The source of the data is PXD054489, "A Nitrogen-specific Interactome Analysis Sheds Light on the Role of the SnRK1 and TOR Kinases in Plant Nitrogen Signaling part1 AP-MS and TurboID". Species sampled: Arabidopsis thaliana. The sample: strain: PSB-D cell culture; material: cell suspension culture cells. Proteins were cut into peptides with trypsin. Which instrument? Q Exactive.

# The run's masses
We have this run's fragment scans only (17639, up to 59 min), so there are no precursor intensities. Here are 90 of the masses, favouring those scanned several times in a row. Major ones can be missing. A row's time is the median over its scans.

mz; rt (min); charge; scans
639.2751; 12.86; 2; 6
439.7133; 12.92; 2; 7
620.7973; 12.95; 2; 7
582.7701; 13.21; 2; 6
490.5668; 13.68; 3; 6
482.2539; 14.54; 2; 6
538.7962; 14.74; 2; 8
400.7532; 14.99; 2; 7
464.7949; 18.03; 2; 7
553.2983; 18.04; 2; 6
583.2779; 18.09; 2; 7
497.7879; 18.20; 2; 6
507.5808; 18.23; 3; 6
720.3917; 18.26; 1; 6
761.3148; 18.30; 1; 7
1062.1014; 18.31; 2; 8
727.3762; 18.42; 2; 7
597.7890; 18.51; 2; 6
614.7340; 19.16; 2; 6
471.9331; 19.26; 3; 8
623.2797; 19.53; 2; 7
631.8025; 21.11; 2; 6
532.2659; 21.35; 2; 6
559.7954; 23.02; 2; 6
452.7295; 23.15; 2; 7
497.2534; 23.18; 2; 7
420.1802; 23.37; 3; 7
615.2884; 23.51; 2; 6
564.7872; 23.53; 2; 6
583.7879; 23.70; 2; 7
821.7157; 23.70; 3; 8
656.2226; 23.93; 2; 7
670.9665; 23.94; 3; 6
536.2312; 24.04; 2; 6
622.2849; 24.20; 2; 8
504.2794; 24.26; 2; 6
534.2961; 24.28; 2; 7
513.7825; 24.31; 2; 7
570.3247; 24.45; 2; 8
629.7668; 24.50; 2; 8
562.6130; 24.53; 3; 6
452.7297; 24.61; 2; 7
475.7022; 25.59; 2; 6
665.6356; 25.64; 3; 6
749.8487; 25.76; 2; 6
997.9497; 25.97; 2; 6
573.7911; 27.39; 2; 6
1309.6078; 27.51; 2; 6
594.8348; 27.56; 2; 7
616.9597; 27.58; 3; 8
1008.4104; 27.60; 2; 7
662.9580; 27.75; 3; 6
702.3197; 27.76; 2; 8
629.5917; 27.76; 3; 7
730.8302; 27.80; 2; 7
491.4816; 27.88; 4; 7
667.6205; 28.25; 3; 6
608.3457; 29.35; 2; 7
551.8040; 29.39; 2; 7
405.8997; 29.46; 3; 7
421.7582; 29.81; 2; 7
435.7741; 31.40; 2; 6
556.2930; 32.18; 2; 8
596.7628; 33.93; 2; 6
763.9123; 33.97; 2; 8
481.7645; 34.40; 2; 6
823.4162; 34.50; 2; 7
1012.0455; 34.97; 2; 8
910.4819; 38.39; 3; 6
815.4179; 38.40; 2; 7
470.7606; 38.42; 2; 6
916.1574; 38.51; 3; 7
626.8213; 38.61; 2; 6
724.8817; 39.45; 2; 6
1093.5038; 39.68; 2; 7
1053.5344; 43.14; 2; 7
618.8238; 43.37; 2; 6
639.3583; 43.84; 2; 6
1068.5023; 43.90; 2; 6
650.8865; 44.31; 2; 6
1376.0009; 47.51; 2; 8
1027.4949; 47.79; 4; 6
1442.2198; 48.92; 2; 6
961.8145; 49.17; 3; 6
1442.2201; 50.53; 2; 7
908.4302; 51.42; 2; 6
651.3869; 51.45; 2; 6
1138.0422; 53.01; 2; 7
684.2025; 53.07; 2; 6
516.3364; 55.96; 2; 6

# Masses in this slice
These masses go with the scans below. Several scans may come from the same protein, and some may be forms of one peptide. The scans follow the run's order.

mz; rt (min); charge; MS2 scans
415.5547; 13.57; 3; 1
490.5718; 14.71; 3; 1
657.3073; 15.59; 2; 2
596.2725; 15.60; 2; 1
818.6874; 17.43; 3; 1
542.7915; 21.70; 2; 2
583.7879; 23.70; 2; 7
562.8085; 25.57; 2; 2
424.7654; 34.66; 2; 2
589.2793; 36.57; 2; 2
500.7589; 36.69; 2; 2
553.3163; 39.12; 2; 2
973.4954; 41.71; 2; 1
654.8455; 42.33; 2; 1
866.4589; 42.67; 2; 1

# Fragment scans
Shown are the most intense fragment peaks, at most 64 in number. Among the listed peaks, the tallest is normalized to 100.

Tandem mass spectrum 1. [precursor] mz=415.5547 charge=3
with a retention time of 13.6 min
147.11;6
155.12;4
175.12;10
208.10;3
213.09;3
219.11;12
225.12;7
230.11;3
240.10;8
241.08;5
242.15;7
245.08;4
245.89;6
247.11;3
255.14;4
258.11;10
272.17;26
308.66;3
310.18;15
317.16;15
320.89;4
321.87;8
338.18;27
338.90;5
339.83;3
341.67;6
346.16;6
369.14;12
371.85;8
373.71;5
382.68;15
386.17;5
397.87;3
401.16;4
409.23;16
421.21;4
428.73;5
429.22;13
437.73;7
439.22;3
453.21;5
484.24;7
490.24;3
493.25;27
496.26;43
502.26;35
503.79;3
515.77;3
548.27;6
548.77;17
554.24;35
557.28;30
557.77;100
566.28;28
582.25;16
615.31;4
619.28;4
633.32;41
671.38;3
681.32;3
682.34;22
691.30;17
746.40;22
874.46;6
Assignments: 175.12 [y1], 272.17 [y2], 409.23 [y3], 496.26 [y4], 633.32 [y5], 317.16 [y5++], 746.40 [y6], 373.71 [y6++], 874.46 [y7], 437.73 [y7++], 502.26 [y8++], 566.28 [y9++], 242.15 [b2], 255.14 [y2-NH3], 615.31 [y5-H2O], 428.73 [y7-H2O++], 429.22 [y7-NH3++], 493.25 [y8-H2O++], 557.28 [y9-H2O++], 557.77 [y9-NH3++], 225.12 [b2-NH3], 230.11 [internal-QE-CO], 240.10 [internal-QE-H2O], 258.11 [internal-QE], 338.18 [internal-LHS], 386.17 [internal-QEQ]
Assignment: IQEQLHSHPR
P(correct): 99%
Protein: Transducin family protein / WD-40 repeat family protein (SETH5, F4JHM9)

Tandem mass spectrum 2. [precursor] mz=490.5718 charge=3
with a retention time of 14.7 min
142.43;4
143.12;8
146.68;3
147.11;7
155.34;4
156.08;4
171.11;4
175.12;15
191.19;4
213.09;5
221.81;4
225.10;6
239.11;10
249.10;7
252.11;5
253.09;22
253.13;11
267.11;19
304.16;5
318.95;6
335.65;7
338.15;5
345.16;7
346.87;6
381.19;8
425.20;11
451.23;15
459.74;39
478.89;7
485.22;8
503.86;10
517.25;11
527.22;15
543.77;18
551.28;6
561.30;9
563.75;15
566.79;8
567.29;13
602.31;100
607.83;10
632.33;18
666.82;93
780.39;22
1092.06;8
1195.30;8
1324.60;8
Assignments: 175.12 [y1], 459.74 [y8++], 517.25 [y9++], 566.79 [y10++], 602.31 [y11++], 666.82 [y12++], 267.11 [b2], 338.15 [b3], 249.10 [b2-H2O], 239.11 [a2], 143.12 [internal-AV-CO], 171.11 [internal-AV]
Assignment: HEAVDSSGENIRR
P(correct): 90%
Protein: Transducin family protein / WD-40 repeat family protein (SETH5, F4JHM9)

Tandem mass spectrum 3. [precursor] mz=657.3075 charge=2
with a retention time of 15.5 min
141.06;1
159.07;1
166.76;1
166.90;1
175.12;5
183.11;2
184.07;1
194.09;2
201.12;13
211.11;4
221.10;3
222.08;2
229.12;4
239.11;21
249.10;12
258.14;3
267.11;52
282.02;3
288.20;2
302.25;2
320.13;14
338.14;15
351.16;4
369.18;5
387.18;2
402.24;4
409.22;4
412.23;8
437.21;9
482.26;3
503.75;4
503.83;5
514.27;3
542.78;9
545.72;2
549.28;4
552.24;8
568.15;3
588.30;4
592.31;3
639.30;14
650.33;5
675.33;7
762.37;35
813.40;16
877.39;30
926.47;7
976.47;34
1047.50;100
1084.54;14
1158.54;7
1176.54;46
Against scan 2, this peptide measures about 156.09 Da lighter. Shared peaks include that scan's b2, b3 and y1.
Assignments: 175.12 [y1], 288.20 [y2], 402.24 [y3], 588.30 [y5], 675.33 [y6], 762.37 [y7], 877.39 [y8], 976.47 [y9], 1047.50 [y10], 1176.54 [y11], 267.11 [b2], 338.14 [b3], 437.21 [b4], 552.24 [b5], 1158.54 [y11-H2O], 249.10 [b2-H2O], 320.13 [b3-H2O], 239.11 [a2], 409.22 [a4]
Assignment: HEAVDSSGENIR
P(correct): 99%
Protein: Transducin family protein / WD-40 repeat family protein (SETH5, F4JHM9)

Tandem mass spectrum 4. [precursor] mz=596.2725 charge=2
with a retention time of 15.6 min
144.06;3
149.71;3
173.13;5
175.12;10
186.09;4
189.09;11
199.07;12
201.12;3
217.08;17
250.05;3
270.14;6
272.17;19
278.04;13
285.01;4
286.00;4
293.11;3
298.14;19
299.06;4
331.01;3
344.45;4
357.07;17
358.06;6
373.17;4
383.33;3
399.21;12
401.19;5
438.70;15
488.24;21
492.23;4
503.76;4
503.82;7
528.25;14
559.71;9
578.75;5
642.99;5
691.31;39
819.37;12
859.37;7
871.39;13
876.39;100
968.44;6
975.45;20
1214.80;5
Assignments: 175.12 [y1], 399.21 [y3], 528.25 [y4], 691.31 [y5], 819.37 [y6], 876.39 [y7], 438.70 [y7++], 975.45 [y8], 488.24 [y8++], 217.08 [b2], 373.17 [b4], 401.19 [y6-H2O++], 859.37 [y7-NH3], 199.07 [b2-H2O], 298.14 [b3-H2O], 189.09 [a2], 173.13 [internal-TV-CO], 186.09 [internal-GQ], 201.12 [internal-TV], 293.11 [internal-YE]
Assignment: DTVGQYESHR
P(correct): 99%
Protein: Sucrose synthase 4 (SUS4, Q9LXL5)

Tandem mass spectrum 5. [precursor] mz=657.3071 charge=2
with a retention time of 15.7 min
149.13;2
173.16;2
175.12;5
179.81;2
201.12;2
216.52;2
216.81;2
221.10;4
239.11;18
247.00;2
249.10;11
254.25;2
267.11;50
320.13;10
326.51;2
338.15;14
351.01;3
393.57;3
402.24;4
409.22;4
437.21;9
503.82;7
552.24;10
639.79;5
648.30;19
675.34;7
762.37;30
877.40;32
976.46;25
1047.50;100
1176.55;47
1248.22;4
Same precursor as scan 3 and at about the same time. Recurring here: that scan's b5, y1, y6, y7, y8, y9, y10 and y11.
Assignments: 175.12 [y1], 675.34 [y6], 762.37 [y7], 877.40 [y8], 976.46 [y9], 1047.50 [y10], 1176.55 [y11], 267.11 [b2], 338.15 [b3], 437.21 [b4], 552.24 [b5], 249.10 [b2-H2O], 320.13 [b3-H2O], 239.11 [a2], 409.22 [a4], 648.30 [precursor-H2O++]
Assignment: HEAVDSSGENIR
P(correct): 99%
Protein: Transducin family protein / WD-40 repeat family protein (SETH5, F4JHM9)

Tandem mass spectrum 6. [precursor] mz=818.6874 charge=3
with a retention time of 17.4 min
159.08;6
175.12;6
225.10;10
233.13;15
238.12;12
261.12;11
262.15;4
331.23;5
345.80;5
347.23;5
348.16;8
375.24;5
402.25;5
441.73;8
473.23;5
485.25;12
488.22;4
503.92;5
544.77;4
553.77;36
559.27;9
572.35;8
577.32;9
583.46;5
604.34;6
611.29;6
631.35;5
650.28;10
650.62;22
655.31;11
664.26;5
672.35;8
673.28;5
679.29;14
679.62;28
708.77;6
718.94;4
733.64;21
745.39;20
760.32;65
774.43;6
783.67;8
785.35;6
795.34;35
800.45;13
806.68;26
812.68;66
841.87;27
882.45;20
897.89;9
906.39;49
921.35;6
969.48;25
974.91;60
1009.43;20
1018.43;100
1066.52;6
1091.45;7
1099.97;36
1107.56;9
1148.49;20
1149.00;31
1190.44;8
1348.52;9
Assignments: 175.12 [y1], 262.15 [y2], 375.24 [y3], 631.35 [y5], 745.39 [y6], 882.45 [y7], 441.73 [y7++], 969.48 [y8], 485.25 [y8++], 553.77 [y9++], 611.29 [y10++], 841.87 [y14++], 906.39 [y15++], 974.91 [y16++], 1018.43 [y17++], 1099.97 [y18++], 1148.49 [y19++], 159.08 [b2], 1348.52 [b12], 544.77 [y9-H2O++], 1009.43 [y17-H2O++], 1091.45 [y18-NH3++], 238.12 [b3-H2O], 812.68 [precursor-H2O+++], 225.10 [internal-SH], 233.13 [internal-PY-CO], 261.12 [internal-PY], 348.16 [internal-SPY], 1149.00 [y19++ M+1]
Assignment: ASPYSHENEMSDHSHNQQISR
P(correct): 50%
Other possibilities: ASPYSHENEMSDHSHNQQLSR (50%)
I/L variants: identical fragment masses.
Protein: Transducin family protein / WD-40 repeat family protein (SETH5, F4JHM9)

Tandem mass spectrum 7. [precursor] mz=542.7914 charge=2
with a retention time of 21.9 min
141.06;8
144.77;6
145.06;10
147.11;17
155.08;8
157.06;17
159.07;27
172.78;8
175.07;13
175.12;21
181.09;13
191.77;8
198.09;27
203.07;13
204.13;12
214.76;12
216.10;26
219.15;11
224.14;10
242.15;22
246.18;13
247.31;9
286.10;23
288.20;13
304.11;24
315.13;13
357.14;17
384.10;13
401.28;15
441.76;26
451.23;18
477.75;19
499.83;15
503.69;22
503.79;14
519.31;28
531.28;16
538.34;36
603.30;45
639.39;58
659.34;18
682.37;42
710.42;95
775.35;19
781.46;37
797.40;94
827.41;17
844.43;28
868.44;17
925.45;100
Assignments: 175.12 [y1], 288.20 [y2], 401.28 [y3], 538.34 [y4], 639.39 [y5], 710.42 [y6], 781.46 [y7], 441.76 [y8++], 203.07 [b2], 304.11 [b3], 286.10 [b3-H2O], 357.14 [b4-H2O], 175.07 [a2]
Assignment: SDTAATHILR
P(correct): 99%
Protein: Transducin family protein / WD-40 repeat family protein (SETH5, F4JHM9)

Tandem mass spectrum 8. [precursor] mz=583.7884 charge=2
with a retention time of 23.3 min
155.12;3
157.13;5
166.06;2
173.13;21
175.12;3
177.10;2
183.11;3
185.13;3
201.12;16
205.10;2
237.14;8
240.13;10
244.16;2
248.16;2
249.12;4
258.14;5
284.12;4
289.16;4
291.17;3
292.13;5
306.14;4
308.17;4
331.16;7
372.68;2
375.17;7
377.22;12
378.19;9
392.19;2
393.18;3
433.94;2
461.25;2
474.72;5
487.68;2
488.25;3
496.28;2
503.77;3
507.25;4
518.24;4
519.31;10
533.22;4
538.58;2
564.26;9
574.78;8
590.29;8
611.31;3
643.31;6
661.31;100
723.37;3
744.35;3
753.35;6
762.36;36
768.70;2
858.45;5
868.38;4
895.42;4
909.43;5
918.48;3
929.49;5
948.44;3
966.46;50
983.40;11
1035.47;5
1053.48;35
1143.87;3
Assignments: 291.17 [y3], 378.19 [y4], 507.25 [y5], 564.26 [y6], 661.31 [y7], 331.16 [y7++], 762.36 [y8], 909.43 [y9], 966.46 [y10], 1053.48 [y11], 201.12 [b2], 258.14 [b3], 643.31 [y7-H2O], 744.35 [y8-H2O], 372.68 [y8-H2O++], 948.44 [y10-H2O], 474.72 [y10-H2O++], 1035.47 [y11-H2O], 518.24 [y11-H2O++], 183.11 [b2-H2O], 240.13 [b3-H2O], 488.25 [b5-H2O], 173.13 [a2], 574.78 [precursor-H2O++], 177.10 [internal-GF-CO], 205.10 [internal-GF], 249.12 [internal-FT], 284.12 [internal-PGE], 292.13 [internal-SGF], 306.14 [internal-GFT], 393.18 [internal-SGFT]
Assignment: LSGFTPGESSGK
P(correct): 99%
Protein: Transducin family protein / WD-40 repeat family protein (SETH5, F4JHM9)

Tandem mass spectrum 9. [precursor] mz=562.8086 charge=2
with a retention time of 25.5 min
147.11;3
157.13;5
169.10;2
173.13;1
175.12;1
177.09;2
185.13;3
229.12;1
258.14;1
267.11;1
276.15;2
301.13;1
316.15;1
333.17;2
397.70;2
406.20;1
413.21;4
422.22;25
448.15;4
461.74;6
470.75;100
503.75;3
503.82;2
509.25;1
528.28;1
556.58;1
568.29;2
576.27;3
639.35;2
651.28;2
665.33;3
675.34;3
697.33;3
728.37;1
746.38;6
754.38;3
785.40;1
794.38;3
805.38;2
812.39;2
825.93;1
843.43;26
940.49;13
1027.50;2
Assignments: 147.11 [y1], 276.15 [y2], 413.21 [y3], 576.27 [y4], 675.34 [y5], 746.38 [y6], 843.43 [y7], 422.22 [y7++], 940.49 [y8], 470.75 [y8++], 185.13 [b2], 258.14 [y2-H2O], 728.37 [y6-H2O], 461.74 [y8-H2O++], 157.13 [a2], 169.10 [internal-AP], 267.11 [internal-HE], 301.13 [internal-YH], 528.28 [internal-PPAVY], 568.29 [internal-PAVYH], 665.33 [internal-PPAVYH]
Assignment: LAPPAVYHEK
P(correct): 99%
Protein: Transducin family protein / WD-40 repeat family protein (SETH5, F4JHM9)

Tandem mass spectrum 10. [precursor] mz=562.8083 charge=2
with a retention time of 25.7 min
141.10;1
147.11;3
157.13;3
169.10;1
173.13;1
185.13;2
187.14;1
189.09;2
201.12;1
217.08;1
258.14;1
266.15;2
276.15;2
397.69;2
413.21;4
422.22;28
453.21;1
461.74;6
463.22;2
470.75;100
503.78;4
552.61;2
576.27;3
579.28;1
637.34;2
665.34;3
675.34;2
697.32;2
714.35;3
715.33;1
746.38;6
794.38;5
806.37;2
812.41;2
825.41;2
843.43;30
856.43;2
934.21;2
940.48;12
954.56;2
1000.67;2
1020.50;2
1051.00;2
Same precursor as scan 9 and at about the same time. Recurring here: that scan's y3, y4, y5, y6, y7, y7++, y8 and y8++.
Assignments: 147.11 [y1], 276.15 [y2], 413.21 [y3], 576.27 [y4], 675.34 [y5], 746.38 [y6], 843.43 [y7], 422.22 [y7++], 940.48 [y8], 470.75 [y8++], 185.13 [b2], 258.14 [y2-H2O], 825.41 [y7-H2O], 461.74 [y8-H2O++], 157.13 [a2], 141.10 [internal-AP-CO], 169.10 [internal-AP], 266.15 [internal-APP], 665.34 [internal-PPAVYH], 697.32 [internal-PAVYHE]
Assignment: LAPPAVYHEK
P(correct): 99%
Protein: Transducin family protein / WD-40 repeat family protein (SETH5, F4JHM9)

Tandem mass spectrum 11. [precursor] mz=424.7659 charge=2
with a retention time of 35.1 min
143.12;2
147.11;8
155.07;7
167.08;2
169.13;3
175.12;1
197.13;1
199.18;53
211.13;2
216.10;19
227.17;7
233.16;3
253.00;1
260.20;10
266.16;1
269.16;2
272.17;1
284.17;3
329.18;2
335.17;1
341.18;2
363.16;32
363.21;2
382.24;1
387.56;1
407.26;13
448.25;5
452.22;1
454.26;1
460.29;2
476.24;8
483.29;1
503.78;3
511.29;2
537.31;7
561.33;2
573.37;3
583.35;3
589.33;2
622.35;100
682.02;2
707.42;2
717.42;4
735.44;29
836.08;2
Assignments: 147.11 [y1], 260.20 [y2], 407.26 [y3], 622.35 [y5], 735.44 [y6], 227.17 [b2], 589.33 [b5], 717.42 [y6-H2O], 199.18 [a2], 216.10 [internal-SQ], 329.18 [internal-ISQ], 363.16 [internal-SQF], 476.24 [internal-ISQF]
Assignment: LISQFIK
P(correct): 95%
Protein: Transducin family protein / WD-40 repeat family protein (SETH5, F4JHM9)

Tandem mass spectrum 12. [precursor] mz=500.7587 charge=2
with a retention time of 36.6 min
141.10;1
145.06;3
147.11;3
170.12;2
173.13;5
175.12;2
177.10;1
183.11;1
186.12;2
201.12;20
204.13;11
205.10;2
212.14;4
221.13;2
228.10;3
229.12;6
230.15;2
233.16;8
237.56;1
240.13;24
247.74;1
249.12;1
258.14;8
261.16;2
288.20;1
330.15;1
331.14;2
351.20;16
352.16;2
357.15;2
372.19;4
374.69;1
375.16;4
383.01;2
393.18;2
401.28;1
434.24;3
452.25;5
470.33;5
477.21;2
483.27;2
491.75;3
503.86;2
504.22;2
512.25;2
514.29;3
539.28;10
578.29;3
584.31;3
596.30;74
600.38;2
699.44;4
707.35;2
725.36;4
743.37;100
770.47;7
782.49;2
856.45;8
Assignments: 147.11 [y1], 204.13 [y2], 351.20 [y3], 452.25 [y4], 539.28 [y5], 596.30 [y6], 743.37 [y7], 372.19 [y7++], 856.45 [y8], 145.06 [b2], 258.14 [b3], 186.12 [y2-H2O], 434.24 [y4-H2O], 578.29 [y6-H2O], 725.36 [y7-H2O], 240.13 [b3-H2O], 230.15 [a3], 491.75 [precursor-H2O++], 173.13 [internal-SI-CO], 177.10 [internal-FG-CO], 183.11 [internal-SI-H2O], 201.12 [internal-SI], 205.10 [internal-FG], 221.13 [internal-TF-CO], 233.16 [internal-IF-CO], 249.12 [internal-TF], 261.16 [internal-IF]
Assignment: GSIFGSTFGK
P(correct): 99%
Protein: Transducin family protein / WD-40 repeat family protein (SETH5, F4JHM9)

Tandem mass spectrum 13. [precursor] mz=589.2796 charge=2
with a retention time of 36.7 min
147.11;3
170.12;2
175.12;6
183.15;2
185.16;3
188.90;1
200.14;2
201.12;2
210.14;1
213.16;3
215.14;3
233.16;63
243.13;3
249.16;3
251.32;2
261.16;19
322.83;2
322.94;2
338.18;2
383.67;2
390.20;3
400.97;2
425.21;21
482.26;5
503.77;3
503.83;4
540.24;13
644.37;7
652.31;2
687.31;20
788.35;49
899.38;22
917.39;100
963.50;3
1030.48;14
Assignments: 175.12 [y1], 338.18 [y2], 425.21 [y3], 540.24 [y4], 687.31 [y5], 788.35 [y6], 917.39 [y7], 1030.48 [y8], 261.16 [b2], 390.20 [b3], 899.38 [y7-H2O], 233.16 [a2], 215.14 [internal-LE-CO], 243.13 [internal-LE]
Assignment: FLETFDSYR
P(correct): 99%
Protein: Transducin family protein / WD-40 repeat family protein (SETH5, F4JHM9)

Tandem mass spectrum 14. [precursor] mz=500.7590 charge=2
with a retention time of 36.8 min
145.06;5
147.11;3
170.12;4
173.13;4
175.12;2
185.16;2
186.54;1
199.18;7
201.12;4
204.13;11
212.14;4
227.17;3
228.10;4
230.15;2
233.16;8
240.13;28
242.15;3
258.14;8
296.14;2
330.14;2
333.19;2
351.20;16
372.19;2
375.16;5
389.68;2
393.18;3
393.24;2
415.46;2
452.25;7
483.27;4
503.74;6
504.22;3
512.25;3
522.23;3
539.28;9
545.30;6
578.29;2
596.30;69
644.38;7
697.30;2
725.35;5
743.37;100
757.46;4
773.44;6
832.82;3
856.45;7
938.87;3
The same precursor as scan 12 and at about the same time. Shared peaks include that scan's y2, y3, y4, y5, y6, y7, y7++ and y8.
Assignments: 147.11 [y1], 204.13 [y2], 351.20 [y3], 452.25 [y4], 539.28 [y5], 596.30 [y6], 743.37 [y7], 372.19 [y7++], 856.45 [y8], 145.06 [b2], 258.14 [b3], 333.19 [y3-H2O], 578.29 [y6-H2O], 725.35 [y7-H2O], 240.13 [b3-H2O], 230.15 [a3], 173.13 [internal-SI-CO], 201.12 [internal-SI], 393.18 [internal-FGST]
Assignment: GSIFGSTFGK
P(correct): 99%
Protein: Transducin family protein / WD-40 repeat family protein (SETH5, F4JHM9)

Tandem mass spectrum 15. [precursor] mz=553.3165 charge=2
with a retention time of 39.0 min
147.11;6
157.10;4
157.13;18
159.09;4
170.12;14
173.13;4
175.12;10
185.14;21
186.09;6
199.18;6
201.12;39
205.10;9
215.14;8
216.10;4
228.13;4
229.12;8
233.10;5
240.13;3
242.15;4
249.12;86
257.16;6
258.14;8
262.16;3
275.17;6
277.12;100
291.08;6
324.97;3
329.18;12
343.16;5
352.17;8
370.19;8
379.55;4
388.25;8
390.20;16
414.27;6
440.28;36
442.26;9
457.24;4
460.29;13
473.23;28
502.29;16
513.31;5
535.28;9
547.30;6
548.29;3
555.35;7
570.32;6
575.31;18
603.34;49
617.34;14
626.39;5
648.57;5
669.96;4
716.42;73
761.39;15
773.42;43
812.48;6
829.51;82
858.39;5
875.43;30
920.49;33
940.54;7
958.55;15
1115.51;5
Assignments: 147.11 [y1], 275.17 [y2], 388.25 [y3], 502.29 [y4], 603.34 [y5], 716.42 [y6], 829.51 [y7], 958.55 [y8], 277.12 [b2], 390.20 [b3], 257.16 [y2-H2O], 258.14 [y2-NH3], 812.48 [y7-NH3], 940.54 [y8-H2O], 249.12 [a2], 215.14 [internal-LT], 216.10 [internal-TN], 228.13 [internal-NL], 242.15 [internal-LQ], 329.18 [internal-LTN], 442.26 [internal-ILTN], 457.24 [internal-TNLQ]
Assignment: FEILTNLQK
P(correct): 99%
Protein: Transducin family protein / WD-40 repeat family protein (SETH5, F4JHM9)

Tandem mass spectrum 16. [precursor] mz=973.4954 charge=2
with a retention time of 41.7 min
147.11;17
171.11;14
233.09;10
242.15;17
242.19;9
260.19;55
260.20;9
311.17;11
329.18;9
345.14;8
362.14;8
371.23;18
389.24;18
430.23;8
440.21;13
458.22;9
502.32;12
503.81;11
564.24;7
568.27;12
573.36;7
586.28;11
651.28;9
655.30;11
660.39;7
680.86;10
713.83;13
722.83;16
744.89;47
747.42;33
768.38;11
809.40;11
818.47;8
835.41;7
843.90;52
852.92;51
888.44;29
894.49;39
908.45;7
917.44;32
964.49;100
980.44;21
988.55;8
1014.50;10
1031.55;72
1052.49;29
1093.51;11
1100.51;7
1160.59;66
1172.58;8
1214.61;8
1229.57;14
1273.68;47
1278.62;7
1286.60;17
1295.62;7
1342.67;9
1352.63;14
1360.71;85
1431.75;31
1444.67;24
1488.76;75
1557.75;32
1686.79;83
Assignments: 147.11 [y1], 260.19 [y2], 389.24 [y3], 502.32 [y4], 573.36 [y5], 660.39 [y6], 747.42 [y7], 894.49 [y8], 1031.55 [y9], 1160.59 [y10], 1273.68 [y11], 1360.71 [y12], 680.86 [y12++], 1431.75 [y13], 1488.76 [y14], 744.89 [y14++], 809.40 [y15++], 852.92 [y16++], 888.44 [y17++], 171.11 [b2], 242.15 [b3], 329.18 [b4], 458.22 [b5], 586.28 [b7], 1052.49 [b11], 1286.60 [b13], 1444.67 [b15], 722.83 [b15++], 1557.75 [b16], 1686.79 [b17], 843.90 [b17++], 242.19 [y2-H2O], 371.23 [y3-H2O], 311.17 [b4-H2O], 440.21 [b5-H2O], 568.27 [b7-H2O], 655.30 [b8-H2O], 768.38 [b9-H2O], 713.83 [b15-H2O++], 430.23 [a5], 964.49 [precursor-H2O++], 345.14 [internal-GASE]
Assignment: LGASEGASLEHFSSALELK
P(correct): 99%
Protein: Transducin family protein / WD-40 repeat family protein (SETH5, F4JHM9)

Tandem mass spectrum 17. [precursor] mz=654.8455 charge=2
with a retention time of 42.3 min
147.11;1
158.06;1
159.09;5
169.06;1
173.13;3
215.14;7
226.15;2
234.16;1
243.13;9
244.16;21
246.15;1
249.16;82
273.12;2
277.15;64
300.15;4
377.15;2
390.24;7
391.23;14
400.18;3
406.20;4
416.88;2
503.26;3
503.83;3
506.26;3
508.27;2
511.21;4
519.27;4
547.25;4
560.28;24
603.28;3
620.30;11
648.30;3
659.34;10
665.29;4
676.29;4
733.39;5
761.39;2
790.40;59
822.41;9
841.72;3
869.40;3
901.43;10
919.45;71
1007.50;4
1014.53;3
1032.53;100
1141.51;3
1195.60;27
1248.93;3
Assignments: 147.11 [y1], 244.16 [y2], 391.23 [y3], 506.26 [y4], 620.30 [y5], 733.39 [y6], 790.40 [y7], 919.45 [y8], 1032.53 [y9], 1195.60 [y10], 277.15 [b2], 390.24 [b3], 226.15 [y2-H2O], 603.28 [y5-NH3], 901.43 [b8-NH3], 249.16 [a2], 215.14 [internal-LE-CO], 243.13 [internal-LE], 300.15 [internal-LEG], 400.18 [internal-GLND], 406.20 [internal-YLE]
Assignment: IYLEGLNDFPK
P(correct): 99%
Protein: Transducin family protein / WD-40 repeat family protein (SETH5, F4JHM9)

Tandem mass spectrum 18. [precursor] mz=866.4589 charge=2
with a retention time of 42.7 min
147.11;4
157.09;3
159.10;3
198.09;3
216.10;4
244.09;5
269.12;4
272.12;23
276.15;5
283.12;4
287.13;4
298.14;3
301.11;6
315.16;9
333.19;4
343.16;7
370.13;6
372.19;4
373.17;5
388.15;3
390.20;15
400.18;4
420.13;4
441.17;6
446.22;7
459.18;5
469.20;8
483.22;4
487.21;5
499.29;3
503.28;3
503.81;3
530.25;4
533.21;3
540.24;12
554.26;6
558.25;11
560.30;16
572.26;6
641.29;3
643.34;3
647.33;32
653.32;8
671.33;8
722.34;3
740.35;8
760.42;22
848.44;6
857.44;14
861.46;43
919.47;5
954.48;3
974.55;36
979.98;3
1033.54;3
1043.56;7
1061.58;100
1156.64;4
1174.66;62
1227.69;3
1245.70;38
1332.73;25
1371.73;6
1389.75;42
Assignments: 147.11 [y1], 276.15 [y2], 390.20 [y3], 503.28 [y4], 560.30 [y5], 647.33 [y6], 760.42 [y7], 861.46 [y8], 974.55 [y9], 1061.58 [y10], 1174.66 [y11], 1245.70 [y12], 1332.73 [y13], 1389.75 [y14], 157.09 [b2], 272.12 [b3], 343.16 [b4], 400.18 [b5], 487.21 [b6], 558.25 [b7], 671.33 [b8], 372.19 [y3-H2O], 373.17 [y3-NH3], 1043.56 [y10-H2O], 1156.64 [y11-H2O], 1227.69 [y12-H2O], 1371.73 [y14-H2O], 469.20 [b6-H2O], 540.24 [b7-H2O], 653.32 [b8-H2O], 740.35 [b9-H2O], 954.48 [b11-H2O], 315.16 [a4], 530.25 [a7], 643.34 [a8], 198.09 [internal-AGS-H2O], 216.10 [internal-AGS], 244.09 [internal-NE], 287.13 [internal-AGSA], 301.11 [internal-GDAG]
Assignment: VGDAGSALSLTLSGLNEK
P(correct): 99%
Protein: Transducin family protein / WD-40 repeat family protein (SETH5, F4JHM9)

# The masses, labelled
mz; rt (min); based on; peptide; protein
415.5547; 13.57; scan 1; IQEQLHSHPR; SETH5
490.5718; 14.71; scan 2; HEAVDSSGENIRR; SETH5
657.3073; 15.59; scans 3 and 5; HEAVDSSGENIR; SETH5
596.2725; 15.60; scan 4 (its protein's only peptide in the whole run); DTVGQYESHR; SUS4 (rests on one peptide)
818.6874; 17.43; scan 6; ASPYSHENEMSDHSHNQQISR (I or L uncertain); SETH5
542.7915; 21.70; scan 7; SDTAATHILR; SETH5
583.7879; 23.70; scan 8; LSGFTPGESSGK; SETH5
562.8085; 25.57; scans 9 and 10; LAPPAVYHEK; SETH5
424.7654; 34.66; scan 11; LISQFIK; SETH5
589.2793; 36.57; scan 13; FLETFDSYR; SETH5
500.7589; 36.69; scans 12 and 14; GSIFGSTFGK; SETH5
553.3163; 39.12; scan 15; FEILTNLQK; SETH5
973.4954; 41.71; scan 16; LGASEGASLEHFSSALELK; SETH5
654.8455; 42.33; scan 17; IYLEGLNDFPK; SETH5
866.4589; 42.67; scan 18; VGDAGSALSLTLSGLNEK; SETH5

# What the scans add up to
- Scans 1, 2, 3, 5, 6, 7, 8, 9, 10, 11, 12, 13, 14, 15, 16, 17 and 18: 14 peptides of Transducin family protein / WD-40 repeat family protein (SETH5, F4JHM9). These scans cover residues 1364-1373, 1399-1411, 1419-1429, 1461-1469, 1493-1510, 1527-1545, 1629-1638, 1640-1646, 1816-1845, 1860-1869, 1873-1884 and 1901-1910 of its 1913 residues.